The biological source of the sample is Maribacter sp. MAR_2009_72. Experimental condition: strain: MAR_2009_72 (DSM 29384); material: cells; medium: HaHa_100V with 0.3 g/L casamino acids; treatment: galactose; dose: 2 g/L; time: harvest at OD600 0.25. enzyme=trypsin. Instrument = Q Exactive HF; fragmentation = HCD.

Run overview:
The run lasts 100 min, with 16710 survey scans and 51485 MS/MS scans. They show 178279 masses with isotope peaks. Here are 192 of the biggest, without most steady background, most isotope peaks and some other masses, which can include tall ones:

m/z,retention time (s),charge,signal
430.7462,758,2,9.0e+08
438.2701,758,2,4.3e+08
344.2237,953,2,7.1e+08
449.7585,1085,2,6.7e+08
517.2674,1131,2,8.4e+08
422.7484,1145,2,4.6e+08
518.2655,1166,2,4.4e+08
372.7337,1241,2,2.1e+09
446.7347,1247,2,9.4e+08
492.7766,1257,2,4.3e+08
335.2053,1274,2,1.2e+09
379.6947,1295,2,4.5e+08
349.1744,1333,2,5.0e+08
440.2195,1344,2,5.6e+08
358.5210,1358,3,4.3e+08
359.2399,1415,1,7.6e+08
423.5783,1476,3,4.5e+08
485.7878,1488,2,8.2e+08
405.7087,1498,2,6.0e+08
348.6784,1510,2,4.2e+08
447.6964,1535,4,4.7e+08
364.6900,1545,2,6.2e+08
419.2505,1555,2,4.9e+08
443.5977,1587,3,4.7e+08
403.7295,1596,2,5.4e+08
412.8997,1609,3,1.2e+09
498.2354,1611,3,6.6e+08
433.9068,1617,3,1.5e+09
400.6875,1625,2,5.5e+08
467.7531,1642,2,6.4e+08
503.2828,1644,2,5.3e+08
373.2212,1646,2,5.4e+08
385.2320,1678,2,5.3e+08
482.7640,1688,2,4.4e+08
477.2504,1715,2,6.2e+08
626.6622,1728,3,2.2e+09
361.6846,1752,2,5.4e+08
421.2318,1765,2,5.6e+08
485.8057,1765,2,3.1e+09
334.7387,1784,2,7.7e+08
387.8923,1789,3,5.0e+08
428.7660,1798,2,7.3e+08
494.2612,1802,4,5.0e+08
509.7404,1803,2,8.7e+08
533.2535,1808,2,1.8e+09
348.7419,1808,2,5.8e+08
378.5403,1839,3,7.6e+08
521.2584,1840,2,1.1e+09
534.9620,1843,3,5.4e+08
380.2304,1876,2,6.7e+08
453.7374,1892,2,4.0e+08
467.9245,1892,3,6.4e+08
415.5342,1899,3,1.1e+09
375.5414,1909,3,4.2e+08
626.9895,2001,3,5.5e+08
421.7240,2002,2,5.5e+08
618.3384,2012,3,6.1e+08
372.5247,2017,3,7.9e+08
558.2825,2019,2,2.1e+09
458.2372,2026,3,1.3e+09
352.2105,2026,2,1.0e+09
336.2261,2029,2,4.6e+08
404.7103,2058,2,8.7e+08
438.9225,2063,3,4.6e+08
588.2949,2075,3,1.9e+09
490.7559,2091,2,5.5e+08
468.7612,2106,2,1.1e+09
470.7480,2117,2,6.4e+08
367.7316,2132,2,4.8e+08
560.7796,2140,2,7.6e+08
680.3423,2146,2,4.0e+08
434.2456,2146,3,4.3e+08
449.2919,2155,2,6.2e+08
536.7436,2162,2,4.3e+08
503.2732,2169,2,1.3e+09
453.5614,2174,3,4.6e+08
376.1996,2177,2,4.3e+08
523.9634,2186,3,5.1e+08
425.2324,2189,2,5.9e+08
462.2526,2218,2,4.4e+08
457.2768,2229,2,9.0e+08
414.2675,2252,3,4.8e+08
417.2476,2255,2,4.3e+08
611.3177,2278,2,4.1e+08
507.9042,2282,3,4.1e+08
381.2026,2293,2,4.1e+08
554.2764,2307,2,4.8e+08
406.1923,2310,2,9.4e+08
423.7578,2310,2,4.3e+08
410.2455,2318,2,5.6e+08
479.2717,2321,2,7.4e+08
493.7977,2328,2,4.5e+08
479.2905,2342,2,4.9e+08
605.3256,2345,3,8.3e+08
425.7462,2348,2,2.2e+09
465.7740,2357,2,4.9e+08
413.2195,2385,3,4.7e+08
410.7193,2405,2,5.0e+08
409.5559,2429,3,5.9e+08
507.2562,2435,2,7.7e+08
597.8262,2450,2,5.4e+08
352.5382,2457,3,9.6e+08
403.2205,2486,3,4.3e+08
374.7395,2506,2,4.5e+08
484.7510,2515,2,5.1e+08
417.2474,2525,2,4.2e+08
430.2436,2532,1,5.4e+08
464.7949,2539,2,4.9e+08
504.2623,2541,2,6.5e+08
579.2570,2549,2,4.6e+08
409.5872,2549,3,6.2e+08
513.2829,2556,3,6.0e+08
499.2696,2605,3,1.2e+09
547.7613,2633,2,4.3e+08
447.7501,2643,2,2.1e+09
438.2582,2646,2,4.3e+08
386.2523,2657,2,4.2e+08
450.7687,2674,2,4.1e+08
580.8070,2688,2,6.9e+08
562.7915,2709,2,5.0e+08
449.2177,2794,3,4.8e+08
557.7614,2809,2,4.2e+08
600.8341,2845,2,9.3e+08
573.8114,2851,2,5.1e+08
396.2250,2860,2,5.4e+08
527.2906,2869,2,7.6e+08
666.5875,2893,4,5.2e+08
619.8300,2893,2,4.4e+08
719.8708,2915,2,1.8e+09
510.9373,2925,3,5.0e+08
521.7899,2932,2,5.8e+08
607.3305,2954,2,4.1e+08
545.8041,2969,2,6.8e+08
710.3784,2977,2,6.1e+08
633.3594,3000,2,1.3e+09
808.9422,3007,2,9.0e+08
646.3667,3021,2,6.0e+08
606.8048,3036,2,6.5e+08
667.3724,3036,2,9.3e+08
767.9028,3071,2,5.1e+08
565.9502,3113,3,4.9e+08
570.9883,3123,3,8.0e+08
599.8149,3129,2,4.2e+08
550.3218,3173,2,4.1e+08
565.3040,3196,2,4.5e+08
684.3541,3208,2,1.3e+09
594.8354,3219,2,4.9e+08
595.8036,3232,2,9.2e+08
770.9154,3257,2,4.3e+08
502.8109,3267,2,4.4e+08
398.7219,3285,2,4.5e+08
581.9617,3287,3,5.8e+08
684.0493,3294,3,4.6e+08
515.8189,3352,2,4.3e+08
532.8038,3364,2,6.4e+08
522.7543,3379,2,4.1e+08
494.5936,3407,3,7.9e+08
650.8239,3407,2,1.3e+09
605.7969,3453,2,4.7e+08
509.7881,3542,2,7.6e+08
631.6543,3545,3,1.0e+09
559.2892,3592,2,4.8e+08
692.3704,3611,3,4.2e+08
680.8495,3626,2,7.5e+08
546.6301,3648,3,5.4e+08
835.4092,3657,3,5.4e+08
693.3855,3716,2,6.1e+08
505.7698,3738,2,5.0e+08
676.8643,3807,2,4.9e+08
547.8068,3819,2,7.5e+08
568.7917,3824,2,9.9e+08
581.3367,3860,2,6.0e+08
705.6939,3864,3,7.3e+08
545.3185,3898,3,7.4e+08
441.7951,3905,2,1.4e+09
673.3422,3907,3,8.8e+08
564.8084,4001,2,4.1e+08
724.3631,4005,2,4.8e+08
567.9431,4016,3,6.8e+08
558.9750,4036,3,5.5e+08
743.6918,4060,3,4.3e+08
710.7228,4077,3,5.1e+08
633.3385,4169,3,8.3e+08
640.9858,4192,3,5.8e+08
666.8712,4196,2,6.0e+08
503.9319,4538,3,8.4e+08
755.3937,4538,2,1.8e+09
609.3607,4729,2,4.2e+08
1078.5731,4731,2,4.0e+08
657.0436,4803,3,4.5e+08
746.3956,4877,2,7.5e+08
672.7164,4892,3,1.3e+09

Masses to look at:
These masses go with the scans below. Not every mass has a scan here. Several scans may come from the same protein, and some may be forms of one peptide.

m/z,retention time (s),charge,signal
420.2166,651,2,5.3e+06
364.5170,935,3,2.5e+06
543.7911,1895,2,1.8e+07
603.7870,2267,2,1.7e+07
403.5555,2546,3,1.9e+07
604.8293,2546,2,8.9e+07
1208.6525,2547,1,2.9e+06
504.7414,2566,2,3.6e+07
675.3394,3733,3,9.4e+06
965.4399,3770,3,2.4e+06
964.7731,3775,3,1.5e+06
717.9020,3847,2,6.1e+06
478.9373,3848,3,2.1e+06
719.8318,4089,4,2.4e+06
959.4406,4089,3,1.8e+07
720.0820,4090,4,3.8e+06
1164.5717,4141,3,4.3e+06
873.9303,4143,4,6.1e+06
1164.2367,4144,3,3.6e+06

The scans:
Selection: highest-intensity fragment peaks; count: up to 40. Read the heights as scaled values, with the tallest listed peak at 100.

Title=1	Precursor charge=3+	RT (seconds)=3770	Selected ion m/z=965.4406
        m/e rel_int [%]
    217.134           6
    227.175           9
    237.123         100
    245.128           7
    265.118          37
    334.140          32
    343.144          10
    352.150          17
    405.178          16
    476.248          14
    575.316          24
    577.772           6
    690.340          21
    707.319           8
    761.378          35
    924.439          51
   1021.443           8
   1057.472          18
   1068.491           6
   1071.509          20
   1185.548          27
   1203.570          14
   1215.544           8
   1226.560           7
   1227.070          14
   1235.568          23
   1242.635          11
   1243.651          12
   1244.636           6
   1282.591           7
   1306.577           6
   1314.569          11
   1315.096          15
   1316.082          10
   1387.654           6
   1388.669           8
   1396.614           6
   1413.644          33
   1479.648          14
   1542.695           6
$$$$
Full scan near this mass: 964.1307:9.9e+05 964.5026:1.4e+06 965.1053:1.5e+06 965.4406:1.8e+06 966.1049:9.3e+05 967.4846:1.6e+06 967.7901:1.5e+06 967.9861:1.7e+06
Call: TYSAPFLAHNTM[Oxidation]EPMNFYADVTAER as its M+2 isotope
Probability correct: 99%
Matched peaks: 217.134 [internal PF-CO] | 237.123 [a2] | 245.128 [internal PF] | 265.118 [b2] | 334.140 [b3-H2O] | 343.144 [internal PMN] | 352.150 [b3] | 405.178 [b4-H2O] | 476.248 [y4] | 575.316 [y5] | 690.340 [y6] | 707.319 [y12++] | 761.378 [y7] | 924.439 [y8] | 1021.443 [y17++] | 1057.472 [b18-H2O++] | 1071.509 [y9] | 1185.548 [y10] | 1203.570 [b11] | 1226.560 [y21-H2O++] | 1227.070 [y21-NH3++] | 1235.568 [y21++] | 1396.614 [y12-NH3] | 1413.644 [y12] | 1479.648 [b13] | 1542.695 [y13]

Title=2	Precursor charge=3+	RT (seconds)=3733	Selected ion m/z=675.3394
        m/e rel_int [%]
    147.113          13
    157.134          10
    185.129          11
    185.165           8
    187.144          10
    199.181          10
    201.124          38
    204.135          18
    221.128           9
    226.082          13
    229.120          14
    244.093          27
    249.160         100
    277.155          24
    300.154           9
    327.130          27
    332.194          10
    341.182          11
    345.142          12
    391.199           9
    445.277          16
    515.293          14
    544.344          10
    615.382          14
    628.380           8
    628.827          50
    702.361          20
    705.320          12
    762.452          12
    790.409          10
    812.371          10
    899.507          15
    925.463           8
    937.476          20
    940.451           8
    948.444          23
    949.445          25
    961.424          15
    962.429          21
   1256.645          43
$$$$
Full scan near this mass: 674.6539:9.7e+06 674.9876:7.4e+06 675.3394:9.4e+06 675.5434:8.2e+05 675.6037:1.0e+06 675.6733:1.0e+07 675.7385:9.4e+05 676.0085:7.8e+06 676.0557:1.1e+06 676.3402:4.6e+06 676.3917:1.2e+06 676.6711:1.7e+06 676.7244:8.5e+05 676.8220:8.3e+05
Call: YLNETFPMEHFAVLQGK
Probability correct: 99%
Matched peaks: 147.113 [y1] | 204.135 [y2] | 226.082 [internal NE-H2O] | 244.093 [internal NE] | 249.160 [a2] | 277.155 [b2] | 327.130 [internal NET-H2O] | 332.194 [y3] | 345.142 [internal NET] | 391.199 [b3] | 445.277 [y4] | 544.344 [y5] | 615.382 [y6] | 628.827 [y11++] | 702.361 [y12++] | 705.320 [b11++] | 762.452 [y7] | 899.507 [y8] | 1256.645 [y11]

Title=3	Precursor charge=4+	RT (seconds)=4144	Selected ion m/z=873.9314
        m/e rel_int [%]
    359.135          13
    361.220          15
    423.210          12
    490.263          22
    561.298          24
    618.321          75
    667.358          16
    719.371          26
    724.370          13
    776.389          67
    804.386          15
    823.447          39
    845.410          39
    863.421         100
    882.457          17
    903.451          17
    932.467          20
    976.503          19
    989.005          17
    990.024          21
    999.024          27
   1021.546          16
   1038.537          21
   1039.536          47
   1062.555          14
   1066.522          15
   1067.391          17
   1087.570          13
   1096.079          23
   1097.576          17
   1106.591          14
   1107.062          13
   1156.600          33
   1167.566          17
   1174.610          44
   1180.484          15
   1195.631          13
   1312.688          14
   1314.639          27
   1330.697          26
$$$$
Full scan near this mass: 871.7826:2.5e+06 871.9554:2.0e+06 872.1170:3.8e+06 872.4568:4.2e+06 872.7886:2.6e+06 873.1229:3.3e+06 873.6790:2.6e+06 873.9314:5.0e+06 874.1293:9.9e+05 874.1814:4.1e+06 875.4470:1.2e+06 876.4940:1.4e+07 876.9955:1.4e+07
Call: GSASDYQGWDLVNTPAVYHVGVPTISGTGAEVSR as its M+2 isotope
Probability correct: 70%
Runners-up: GSASDYQGWDLVN[Deamidated]TPAVYHVGVPTISGTGAEVSR as its M+1 isotope, probability 15%
A deamidated peptide is hard to tell from a heavier isotope of the unmodified one.
Matched peaks under the best match: 359.135 [internal GWD] | 361.220 [y3] | 423.210 [y9-H2O++] | 490.263 [y4] | 561.298 [y5] | 618.321 [y6] | 667.358 [internal PAVYHV] | 719.371 [y7] | 776.389 [y8] | 845.410 [y9-H2O] | 863.421 [y9] | 976.503 [y10] | 990.024 [y20-H2O++] | 999.024 [y20++] | 1067.391 [b10] | 1097.576 [y22-H2O++] | 1156.600 [y12-H2O] | 1174.610 [y12] | 1180.484 [b11] | 1312.688 [y14-H2O] | 1314.639 [b25++] | 1330.697 [y14]

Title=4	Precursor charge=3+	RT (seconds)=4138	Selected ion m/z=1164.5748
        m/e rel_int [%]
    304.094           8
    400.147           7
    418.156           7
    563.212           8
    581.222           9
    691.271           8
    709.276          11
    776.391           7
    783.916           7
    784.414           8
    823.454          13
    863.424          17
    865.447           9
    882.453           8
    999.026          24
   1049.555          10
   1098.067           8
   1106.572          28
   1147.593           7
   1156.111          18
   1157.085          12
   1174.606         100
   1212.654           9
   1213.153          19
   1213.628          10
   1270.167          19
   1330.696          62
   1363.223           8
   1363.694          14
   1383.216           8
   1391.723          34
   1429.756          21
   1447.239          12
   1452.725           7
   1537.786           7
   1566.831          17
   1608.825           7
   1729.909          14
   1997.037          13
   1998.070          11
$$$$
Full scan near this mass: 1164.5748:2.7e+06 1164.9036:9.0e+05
Call: GSASDYQGWDLVNTPAVYHVGVPTISGTGAEVSR as its M+1 isotope
Probability correct: 99%
Matched peaks: 400.147 [b5-H2O] | 418.156 [b5] | 563.212 [b6-H2O] | 581.222 [b6] | 691.271 [b7-H2O] | 709.276 [b7] | 776.391 [y8] | 783.916 [y16++] | 784.414 [y16++ iso1] | 863.424 [y9] | 865.447 [y17++] | 999.026 [y20++] | 1049.555 [y21++] | 1098.067 [y22-NH3++] | 1106.572 [y22++] | 1147.593 [y23-NH3++] | 1156.111 [y23++] | 1174.606 [y12] | 1212.654 [y24++] | 1213.153 [y24++ iso1] | 1270.167 [y25++] | 1330.696 [y14] | 1363.223 [y26++] | 1383.216 [y27-NH3++] | 1391.723 [y27++] | 1429.756 [y15] | 1447.239 [y28-NH3++] | 1566.831 [y16] | 1729.909 [y17] | 1997.037 [y20]

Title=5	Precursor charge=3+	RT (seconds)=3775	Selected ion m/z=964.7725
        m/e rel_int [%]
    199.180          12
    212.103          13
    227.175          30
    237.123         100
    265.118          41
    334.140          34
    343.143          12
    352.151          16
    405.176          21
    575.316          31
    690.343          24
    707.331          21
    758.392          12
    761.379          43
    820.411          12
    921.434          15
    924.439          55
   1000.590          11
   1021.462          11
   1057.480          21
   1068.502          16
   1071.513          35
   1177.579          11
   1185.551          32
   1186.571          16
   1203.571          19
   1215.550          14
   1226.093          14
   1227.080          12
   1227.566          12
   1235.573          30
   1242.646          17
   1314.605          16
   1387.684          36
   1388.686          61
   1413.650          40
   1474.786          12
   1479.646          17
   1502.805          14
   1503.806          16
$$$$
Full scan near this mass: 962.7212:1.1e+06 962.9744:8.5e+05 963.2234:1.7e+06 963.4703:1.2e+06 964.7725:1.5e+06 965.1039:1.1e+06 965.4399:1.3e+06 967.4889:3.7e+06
Call: TYSAPFLAHNTM[Oxidation]EPMNFYADVTAER
Probability correct: 90%
Matched peaks: 237.123 [a2] | 265.118 [b2] | 334.140 [b3-H2O] | 343.143 [internal PMN] | 352.151 [b3] | 405.176 [b4-H2O] | 575.316 [y5] | 690.343 [y6] | 707.331 [y12++] | 761.379 [y7] | 924.439 [y8] | 1057.480 [b18-H2O++] | 1071.513 [y9] | 1185.551 [y10] | 1186.571 [b11-NH3] | 1203.571 [b11] | 1235.573 [y21++] | 1314.605 [y23++] | 1413.650 [y12] | 1479.646 [b13]

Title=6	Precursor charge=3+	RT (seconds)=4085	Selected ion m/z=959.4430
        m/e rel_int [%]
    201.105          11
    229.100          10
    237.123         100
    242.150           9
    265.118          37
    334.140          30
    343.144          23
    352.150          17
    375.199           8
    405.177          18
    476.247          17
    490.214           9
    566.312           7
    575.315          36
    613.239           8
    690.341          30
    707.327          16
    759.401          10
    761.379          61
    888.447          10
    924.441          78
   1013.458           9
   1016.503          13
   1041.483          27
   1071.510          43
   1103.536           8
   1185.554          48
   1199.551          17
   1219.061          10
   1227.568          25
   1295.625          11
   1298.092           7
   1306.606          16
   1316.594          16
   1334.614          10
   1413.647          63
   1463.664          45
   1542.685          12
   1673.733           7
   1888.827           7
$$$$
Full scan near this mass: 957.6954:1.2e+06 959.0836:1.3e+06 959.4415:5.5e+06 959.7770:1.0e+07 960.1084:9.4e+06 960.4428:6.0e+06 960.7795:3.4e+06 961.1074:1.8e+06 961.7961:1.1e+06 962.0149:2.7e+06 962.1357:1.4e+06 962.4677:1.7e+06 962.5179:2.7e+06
Relative to scan 5, the neutral mass is about 15.99 Da lighter. The peaks in common include scan 5's y5, y6, y7, y8, y9, y10, y12 and y12++. Moved by the same mass, divided by the ion's charge: that scan's b13 to 1463.664, y21++ to 1227.568, y23++ to 1306.606.
Call: TYSAPFLAHNTMEPMNFYADVTAER
Probability correct: 99%
Matched peaks: 201.105 [internal PM-CO] | 229.100 [internal PM] | 237.123 [a2] | 265.118 [b2] | 334.140 [b3-H2O] | 343.144 [internal PMN] | 352.150 [b3] | 375.199 [y3] | 405.177 [b4-H2O] | 476.247 [y4] | 490.214 [internal PMNF] | 566.312 [internal PFLAH] | 575.315 [y5] | 690.341 [y6] | 707.327 [y12++] | 761.379 [y7] | 924.441 [y8] | 1071.510 [y9] | 1185.554 [y10] | 1219.061 [y21-NH3++] | 1227.568 [y21++] | 1298.092 [y23-NH3++] | 1306.606 [y23++] | 1316.594 [y11] | 1334.614 [b12] | 1413.647 [y12] | 1463.664 [b13] | 1542.685 [y13] | 1673.733 [y14] | 1888.827 [y16]

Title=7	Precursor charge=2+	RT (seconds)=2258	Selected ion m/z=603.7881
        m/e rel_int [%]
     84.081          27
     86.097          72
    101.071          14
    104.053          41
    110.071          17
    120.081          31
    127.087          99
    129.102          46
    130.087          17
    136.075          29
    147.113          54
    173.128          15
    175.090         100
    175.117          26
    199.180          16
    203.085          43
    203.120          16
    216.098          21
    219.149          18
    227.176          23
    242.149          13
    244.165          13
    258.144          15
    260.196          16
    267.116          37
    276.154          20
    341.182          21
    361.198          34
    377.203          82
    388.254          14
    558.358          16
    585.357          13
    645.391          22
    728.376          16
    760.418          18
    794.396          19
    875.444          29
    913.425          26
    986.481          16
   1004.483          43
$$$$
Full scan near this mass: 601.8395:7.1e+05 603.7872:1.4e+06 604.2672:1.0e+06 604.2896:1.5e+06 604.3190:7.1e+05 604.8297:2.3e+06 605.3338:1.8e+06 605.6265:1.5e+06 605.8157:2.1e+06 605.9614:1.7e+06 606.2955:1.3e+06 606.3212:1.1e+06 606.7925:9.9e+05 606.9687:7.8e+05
Call: AMEDDSGIQLK
Probability correct: 85%
Runners-up: AMEDDSGLQLK, probability 15%
Mass alone cannot separate the I and L versions.
Matched peaks under the best match: 84.081 [Imm-K-NH3] | 86.097 [Imm-L/I] | 101.071 [Imm-Q] | 104.053 [Imm-M] | 129.102 [y1-H2O] | 130.087 [y1-NH3] | 147.113 [y1] | 175.090 [a2] | 203.085 [b2] | 242.149 [internal IQ] | 258.144 [internal SGI] | 260.196 [y2] | 388.254 [y3] | 558.358 [y5] | 645.391 [y6] | 760.418 [y7] | 875.444 [y8] | 986.481 [y9-H2O] | 1004.483 [y9]

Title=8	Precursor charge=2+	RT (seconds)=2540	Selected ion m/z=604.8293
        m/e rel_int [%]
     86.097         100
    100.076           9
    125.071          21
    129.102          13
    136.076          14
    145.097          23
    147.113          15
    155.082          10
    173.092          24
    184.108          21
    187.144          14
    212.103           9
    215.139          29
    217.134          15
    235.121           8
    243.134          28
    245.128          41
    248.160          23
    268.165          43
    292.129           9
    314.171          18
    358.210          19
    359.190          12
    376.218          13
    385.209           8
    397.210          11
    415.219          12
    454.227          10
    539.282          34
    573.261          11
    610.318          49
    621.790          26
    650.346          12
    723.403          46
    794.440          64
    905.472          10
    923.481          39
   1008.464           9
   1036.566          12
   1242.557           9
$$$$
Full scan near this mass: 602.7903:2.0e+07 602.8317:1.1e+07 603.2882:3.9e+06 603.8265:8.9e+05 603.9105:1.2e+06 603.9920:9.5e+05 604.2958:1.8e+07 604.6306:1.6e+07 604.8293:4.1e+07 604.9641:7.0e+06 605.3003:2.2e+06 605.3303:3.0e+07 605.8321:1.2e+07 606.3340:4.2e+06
Call: ATLEALAYQTK
Probability correct: 99%
Matched peaks: 86.097 [Imm-L/I] | 129.102 [y1-H2O] | 136.076 [Imm-Y] | 145.097 [a2] | 147.113 [y1] | 155.082 [b2-H2O] | 173.092 [b2] | 187.144 [internal TL-CO] | 215.139 [internal TL] | 243.134 [internal LE] | 248.160 [y2] | 268.165 [b3-H2O] | 292.129 [internal YQ] | 314.171 [internal LEA] | 358.210 [y3-H2O] | 359.190 [y3-NH3] | 376.218 [y3] | 385.209 [internal EALA] | 397.210 [b4-H2O] | 415.219 [b4] | 539.282 [y4] | 610.318 [y5] | 723.403 [y6] | 794.440 [y7] | 905.472 [y8-H2O] | 923.481 [y8] | 1036.566 [y9]

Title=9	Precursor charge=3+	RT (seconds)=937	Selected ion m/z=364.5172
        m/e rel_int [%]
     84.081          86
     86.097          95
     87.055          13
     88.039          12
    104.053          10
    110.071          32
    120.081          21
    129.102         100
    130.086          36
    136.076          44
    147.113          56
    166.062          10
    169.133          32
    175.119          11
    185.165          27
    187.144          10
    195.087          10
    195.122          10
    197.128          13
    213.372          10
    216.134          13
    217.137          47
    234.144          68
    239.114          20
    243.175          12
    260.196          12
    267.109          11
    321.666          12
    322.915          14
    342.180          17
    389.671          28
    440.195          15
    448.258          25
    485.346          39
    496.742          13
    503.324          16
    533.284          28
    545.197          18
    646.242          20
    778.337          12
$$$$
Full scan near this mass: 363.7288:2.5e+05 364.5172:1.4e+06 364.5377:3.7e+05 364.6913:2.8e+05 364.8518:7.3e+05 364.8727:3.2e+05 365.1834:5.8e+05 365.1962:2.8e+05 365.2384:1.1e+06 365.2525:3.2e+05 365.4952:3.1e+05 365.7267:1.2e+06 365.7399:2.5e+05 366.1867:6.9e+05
Call: VLTHEYDSK
Probability correct: 99%
Matched peaks: 84.081 [Imm-K-NH3] | 86.097 [Imm-L/I] | 88.039 [Imm-D] | 110.071 [Imm-H] | 129.102 [y1-H2O] | 130.086 [y1-NH3] | 136.076 [Imm-Y] | 147.113 [y1] | 185.165 [a2] | 216.134 [y2-H2O] | 234.144 [y2] | 239.114 [internal TH] | 267.109 [internal HE] | 389.671 [y6++] | 440.195 [y7++] | 496.742 [y8++] | 545.197 [internal HEYD] | 778.337 [y6]

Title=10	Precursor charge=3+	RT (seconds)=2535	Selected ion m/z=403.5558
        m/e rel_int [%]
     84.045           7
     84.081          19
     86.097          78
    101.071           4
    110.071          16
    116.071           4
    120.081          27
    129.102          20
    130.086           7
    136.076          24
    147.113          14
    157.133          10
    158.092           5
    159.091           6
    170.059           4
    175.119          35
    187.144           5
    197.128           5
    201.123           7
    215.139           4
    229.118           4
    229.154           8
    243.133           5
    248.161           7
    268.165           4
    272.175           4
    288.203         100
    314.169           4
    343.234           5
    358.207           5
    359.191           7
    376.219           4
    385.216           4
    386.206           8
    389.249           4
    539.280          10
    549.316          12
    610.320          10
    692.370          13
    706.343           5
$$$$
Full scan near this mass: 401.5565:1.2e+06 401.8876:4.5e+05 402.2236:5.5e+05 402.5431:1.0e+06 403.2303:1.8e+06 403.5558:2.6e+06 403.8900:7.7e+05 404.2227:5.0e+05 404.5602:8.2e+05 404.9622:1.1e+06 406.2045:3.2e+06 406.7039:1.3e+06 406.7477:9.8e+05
Same neutral mass as scan 8, in a different charge state and at about the same time. Shared peaks include scan 8's y1, y2, y3, y4 and y5.
Call: ATLEALAYQTK
Probability correct: 99%
Matched peaks: 84.045 [Imm-E-H2O] | 84.081 [Imm-K-NH3] | 86.097 [Imm-L/I] | 101.071 [Imm-Q] | 116.071 [y2-NH3++] | 129.102 [y1-H2O] | 130.086 [y1-NH3] | 136.076 [Imm-Y] | 147.113 [y1] | 248.161 [y2] | 268.165 [b3-H2O] | 314.169 [internal LEA] | 358.207 [y3-H2O] | 359.191 [y3-NH3] | 376.219 [y3] | 539.280 [y4] | 610.320 [y5]

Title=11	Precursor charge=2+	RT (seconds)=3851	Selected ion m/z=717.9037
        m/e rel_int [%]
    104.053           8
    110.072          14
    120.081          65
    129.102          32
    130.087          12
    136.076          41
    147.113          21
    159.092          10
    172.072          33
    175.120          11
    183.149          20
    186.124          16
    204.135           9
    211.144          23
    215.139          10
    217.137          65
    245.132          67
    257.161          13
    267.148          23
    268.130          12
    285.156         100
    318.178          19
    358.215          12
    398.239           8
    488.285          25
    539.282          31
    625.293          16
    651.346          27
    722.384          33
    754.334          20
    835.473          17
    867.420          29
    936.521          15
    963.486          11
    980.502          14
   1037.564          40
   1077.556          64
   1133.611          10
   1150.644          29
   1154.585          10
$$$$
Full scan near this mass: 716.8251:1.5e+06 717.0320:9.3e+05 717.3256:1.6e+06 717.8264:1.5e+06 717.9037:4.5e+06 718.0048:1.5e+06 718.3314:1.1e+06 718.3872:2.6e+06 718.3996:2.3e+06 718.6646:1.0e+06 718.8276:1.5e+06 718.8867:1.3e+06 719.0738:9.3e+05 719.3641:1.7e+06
Call: NGLLTTIAYGLNGK
Probability correct: 99%
Matched peaks: 129.102 [y1-H2O] | 130.087 [y1-NH3] | 136.076 [Imm-Y] | 147.113 [y1] | 172.072 [b2] | 186.124 [y2-H2O] | 204.135 [y2] | 215.139 [internal LT] | 257.161 [a3] | 267.148 [b3-H2O] | 268.130 [b3-NH3] | 285.156 [b3] | 318.178 [y3] | 398.239 [b4] | 488.285 [y5] | 651.346 [y6] | 722.384 [y7] | 835.473 [y8] | 936.521 [y9] | 1037.564 [y10] | 1133.611 [y11-NH3] | 1150.644 [y11]
Probable second peptide in the scan: MLLPLIENGSYGK [z=2] - 245.132 [b2] | 358.215 [b3] | 625.293 [y6] | 754.334 [y7] | 867.420 [y8] | 980.502 [y9] | 1077.556 [y10]

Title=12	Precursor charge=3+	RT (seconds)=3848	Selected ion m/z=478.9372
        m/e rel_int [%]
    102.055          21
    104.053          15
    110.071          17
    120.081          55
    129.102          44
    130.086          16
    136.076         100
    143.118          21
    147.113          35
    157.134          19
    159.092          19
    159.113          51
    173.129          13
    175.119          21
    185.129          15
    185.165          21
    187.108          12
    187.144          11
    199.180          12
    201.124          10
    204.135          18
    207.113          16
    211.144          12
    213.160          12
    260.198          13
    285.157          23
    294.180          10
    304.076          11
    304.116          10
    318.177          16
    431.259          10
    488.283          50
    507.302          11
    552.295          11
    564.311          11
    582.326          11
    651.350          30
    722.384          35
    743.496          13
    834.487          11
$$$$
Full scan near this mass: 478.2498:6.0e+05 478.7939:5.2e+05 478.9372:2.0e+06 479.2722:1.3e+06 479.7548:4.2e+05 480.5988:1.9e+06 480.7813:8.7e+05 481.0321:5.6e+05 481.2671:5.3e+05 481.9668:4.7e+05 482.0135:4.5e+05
The same neutral mass as scan 11, in a different charge state and at about the same time. Recurring here: that scan's b3, y1, y2, y3, y5, y6 and y7.
Call: NGLLTTIAYGLNGK
Probability correct: 99%
Matched peaks: 129.102 [y1-H2O] | 130.086 [y1-NH3] | 136.076 [Imm-Y] | 147.113 [y1] | 157.134 [internal IA-CO] | 185.129 [internal IA] | 187.108 [y2-NH3] | 204.135 [y2] | 285.157 [b3] | 318.177 [y3] | 431.259 [y4] | 488.283 [y5] | 582.326 [b6-H2O] | 651.350 [y6] | 722.384 [y7]

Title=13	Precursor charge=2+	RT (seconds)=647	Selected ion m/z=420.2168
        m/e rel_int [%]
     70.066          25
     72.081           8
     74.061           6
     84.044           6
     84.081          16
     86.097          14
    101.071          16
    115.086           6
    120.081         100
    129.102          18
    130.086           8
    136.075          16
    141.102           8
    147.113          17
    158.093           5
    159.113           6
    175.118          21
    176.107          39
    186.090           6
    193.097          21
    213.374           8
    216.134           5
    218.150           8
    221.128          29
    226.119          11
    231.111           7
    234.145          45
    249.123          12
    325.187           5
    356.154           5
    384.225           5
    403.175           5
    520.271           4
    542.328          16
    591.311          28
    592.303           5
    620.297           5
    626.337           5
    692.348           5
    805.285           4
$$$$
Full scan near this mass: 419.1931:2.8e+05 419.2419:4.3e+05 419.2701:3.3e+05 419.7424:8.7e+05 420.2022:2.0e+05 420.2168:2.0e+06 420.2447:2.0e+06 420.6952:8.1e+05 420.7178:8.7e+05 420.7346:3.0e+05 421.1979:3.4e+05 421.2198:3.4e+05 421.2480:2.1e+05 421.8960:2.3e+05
Call: FTANSTAK
Probability correct: 90%
Matched peaks: 74.061 [Imm-T] | 84.081 [Imm-K-NH3] | 120.081 [Imm-F] | 129.102 [y1-H2O] | 130.086 [y1-NH3] | 147.113 [y1] | 218.150 [y2] | 221.128 [a2] | 231.111 [b2-H2O] | 249.123 [b2] | 520.271 [y5] | 591.311 [y6] | 692.348 [y7]

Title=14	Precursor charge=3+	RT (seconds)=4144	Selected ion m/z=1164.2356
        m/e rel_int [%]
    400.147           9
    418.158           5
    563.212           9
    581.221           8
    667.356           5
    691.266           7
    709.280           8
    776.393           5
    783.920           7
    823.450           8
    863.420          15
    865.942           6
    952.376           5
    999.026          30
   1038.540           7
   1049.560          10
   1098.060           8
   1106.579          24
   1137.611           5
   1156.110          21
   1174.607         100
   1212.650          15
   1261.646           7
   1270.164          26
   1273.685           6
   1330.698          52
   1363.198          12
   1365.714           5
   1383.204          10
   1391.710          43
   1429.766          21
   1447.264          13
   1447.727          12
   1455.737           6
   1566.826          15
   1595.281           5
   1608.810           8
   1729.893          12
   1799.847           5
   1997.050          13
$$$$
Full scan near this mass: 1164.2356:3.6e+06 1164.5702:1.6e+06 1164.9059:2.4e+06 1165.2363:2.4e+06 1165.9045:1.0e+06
Call: GSASDYQGWDLVNTPAVYHVGVPTISGTGAEVSR
Probability correct: 99%
Matched peaks: 400.147 [b5-H2O] | 418.158 [b5] | 563.212 [b6-H2O] | 581.221 [b6] | 667.356 [internal PAVYHV] | 691.266 [b7-H2O] | 709.280 [b7] | 776.393 [y8] | 783.920 [y16++] | 863.420 [y9] | 952.376 [b9] | 999.026 [y20++] | 1049.560 [y21++] | 1098.060 [y22-NH3++] | 1106.579 [y22++] | 1156.110 [y23++] | 1174.607 [y12] | 1212.650 [y24++] | 1261.646 [y25-NH3++] | 1270.164 [y25++] | 1273.685 [y13] | 1330.698 [y14] | 1363.198 [y26++] | 1383.204 [y27-NH3++] | 1391.710 [y27++] | 1429.766 [y15] | 1455.737 [y28++] | 1566.826 [y16] | 1729.893 [y17] | 1997.050 [y20]

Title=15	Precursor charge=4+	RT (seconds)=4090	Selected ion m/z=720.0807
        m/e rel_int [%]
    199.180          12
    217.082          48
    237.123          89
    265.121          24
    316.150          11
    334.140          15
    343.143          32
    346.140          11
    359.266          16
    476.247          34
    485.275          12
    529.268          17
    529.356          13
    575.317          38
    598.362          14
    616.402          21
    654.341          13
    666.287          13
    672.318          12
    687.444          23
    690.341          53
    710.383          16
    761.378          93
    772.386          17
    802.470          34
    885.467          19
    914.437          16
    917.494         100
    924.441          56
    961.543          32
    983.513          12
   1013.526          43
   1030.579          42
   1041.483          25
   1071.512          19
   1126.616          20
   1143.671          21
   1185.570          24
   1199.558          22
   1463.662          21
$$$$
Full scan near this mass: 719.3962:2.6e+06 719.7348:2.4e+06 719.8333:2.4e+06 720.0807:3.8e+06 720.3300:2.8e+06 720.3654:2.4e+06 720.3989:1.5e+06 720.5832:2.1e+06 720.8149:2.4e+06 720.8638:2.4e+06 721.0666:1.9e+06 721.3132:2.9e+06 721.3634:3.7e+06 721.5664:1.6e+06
Call: TYSAPFLAHNTMEPMNFYADVTAER as its M+1 isotope
Probability correct: 75%
Runners-up: TYSAPFLAHNTMEPMN[Deamidated]FYADVTAER, probability 10%
A deamidated peptide is hard to tell from a heavier isotope of the unmodified one.
Matched peaks under the best match: 237.123 [a2] | 265.121 [b2] | 316.150 [internal DVT] | 334.140 [b3-H2O] | 343.143 [internal PMN] | 476.247 [y4] | 575.317 [y5] | 690.341 [y6] | 761.378 [y7] | 924.441 [y8] | 1071.512 [y9] | 1463.662 [b13]

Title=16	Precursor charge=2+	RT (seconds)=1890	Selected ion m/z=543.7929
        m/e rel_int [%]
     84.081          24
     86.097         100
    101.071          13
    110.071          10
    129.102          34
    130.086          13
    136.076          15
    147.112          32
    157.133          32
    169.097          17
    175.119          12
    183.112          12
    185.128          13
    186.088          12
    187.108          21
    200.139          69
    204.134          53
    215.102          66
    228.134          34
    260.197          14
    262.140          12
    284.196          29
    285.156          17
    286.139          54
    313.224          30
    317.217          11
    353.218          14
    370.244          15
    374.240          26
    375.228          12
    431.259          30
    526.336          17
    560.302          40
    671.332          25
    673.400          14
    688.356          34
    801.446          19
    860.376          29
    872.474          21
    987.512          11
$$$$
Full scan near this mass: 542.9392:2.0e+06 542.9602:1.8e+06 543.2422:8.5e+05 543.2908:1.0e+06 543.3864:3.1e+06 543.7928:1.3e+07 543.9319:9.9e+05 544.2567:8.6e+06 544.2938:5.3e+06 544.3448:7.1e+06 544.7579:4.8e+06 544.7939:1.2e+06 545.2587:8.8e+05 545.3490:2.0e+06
Call: VDALQGQIDK
Probability correct: 99%
Matched peaks: 84.081 [Imm-K-NH3] | 86.097 [Imm-L/I] | 101.071 [Imm-Q] | 129.102 [y1-H2O] | 130.086 [y1-NH3] | 147.112 [y1] | 157.133 [internal AL-CO] | 185.128 [internal AL] | 186.088 [internal QG] | 187.108 [a2] | 215.102 [b2] | 262.140 [y2] | 286.139 [b3] | 375.228 [y3] | 560.302 [y5] | 671.332 [y6-NH3] | 688.356 [y6] | 801.446 [y7] | 872.474 [y8] | 987.512 [y9]

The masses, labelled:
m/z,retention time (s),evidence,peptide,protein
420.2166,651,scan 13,FTANSTAK,-
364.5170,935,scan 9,VLTHEYDSK,-
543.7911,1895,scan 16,VDALQGQIDK,-
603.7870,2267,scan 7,AMEDDSGIQLK,glpK
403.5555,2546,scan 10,ATLEALAYQTK,glpK
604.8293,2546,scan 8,ATLEALAYQTK,glpK
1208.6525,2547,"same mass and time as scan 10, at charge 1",ATLEALAYQTK,glpK
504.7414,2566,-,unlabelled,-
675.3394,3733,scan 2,YLNETFPMEHFAVLQGK,-
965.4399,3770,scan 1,TYSAPFLAHNTM[Oxidation]EPMNFYADVTAER as its M+2 isotope,-
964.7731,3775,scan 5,TYSAPFLAHNTM[Oxidation]EPMNFYADVTAER,-
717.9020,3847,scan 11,NGLLTTIAYGLNGK,glpK
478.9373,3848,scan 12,NGLLTTIAYGLNGK,glpK
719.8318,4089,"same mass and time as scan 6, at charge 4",TYSAPFLAHNTMEPMNFYADVTAER,-
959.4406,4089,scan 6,TYSAPFLAHNTMEPMNFYADVTAER,-
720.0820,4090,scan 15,TYSAPFLAHNTMEPMNFYADVTAER as its M+1 isotope (uncertain),-
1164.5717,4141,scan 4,GSASDYQGWDLVNTPAVYHVGVPTISGTGAEVSR as its M+1 isotope,-
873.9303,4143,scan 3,GSASDYQGWDLVNTPAVYHVGVPTISGTGAEVSR as its M+2 isotope (uncertain),-
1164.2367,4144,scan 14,GSASDYQGWDLVNTPAVYHVGVPTISGTGAEVSR,-

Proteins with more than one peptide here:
- Scans 7, 8, 10, 11 and 12: 3 peptides of Glycerol kinase (glpK, A0ABY0UYP2, Maribacter dokdonensis). These scans cover residues 281-294, 376-386 and 391-401 of its 496 residues.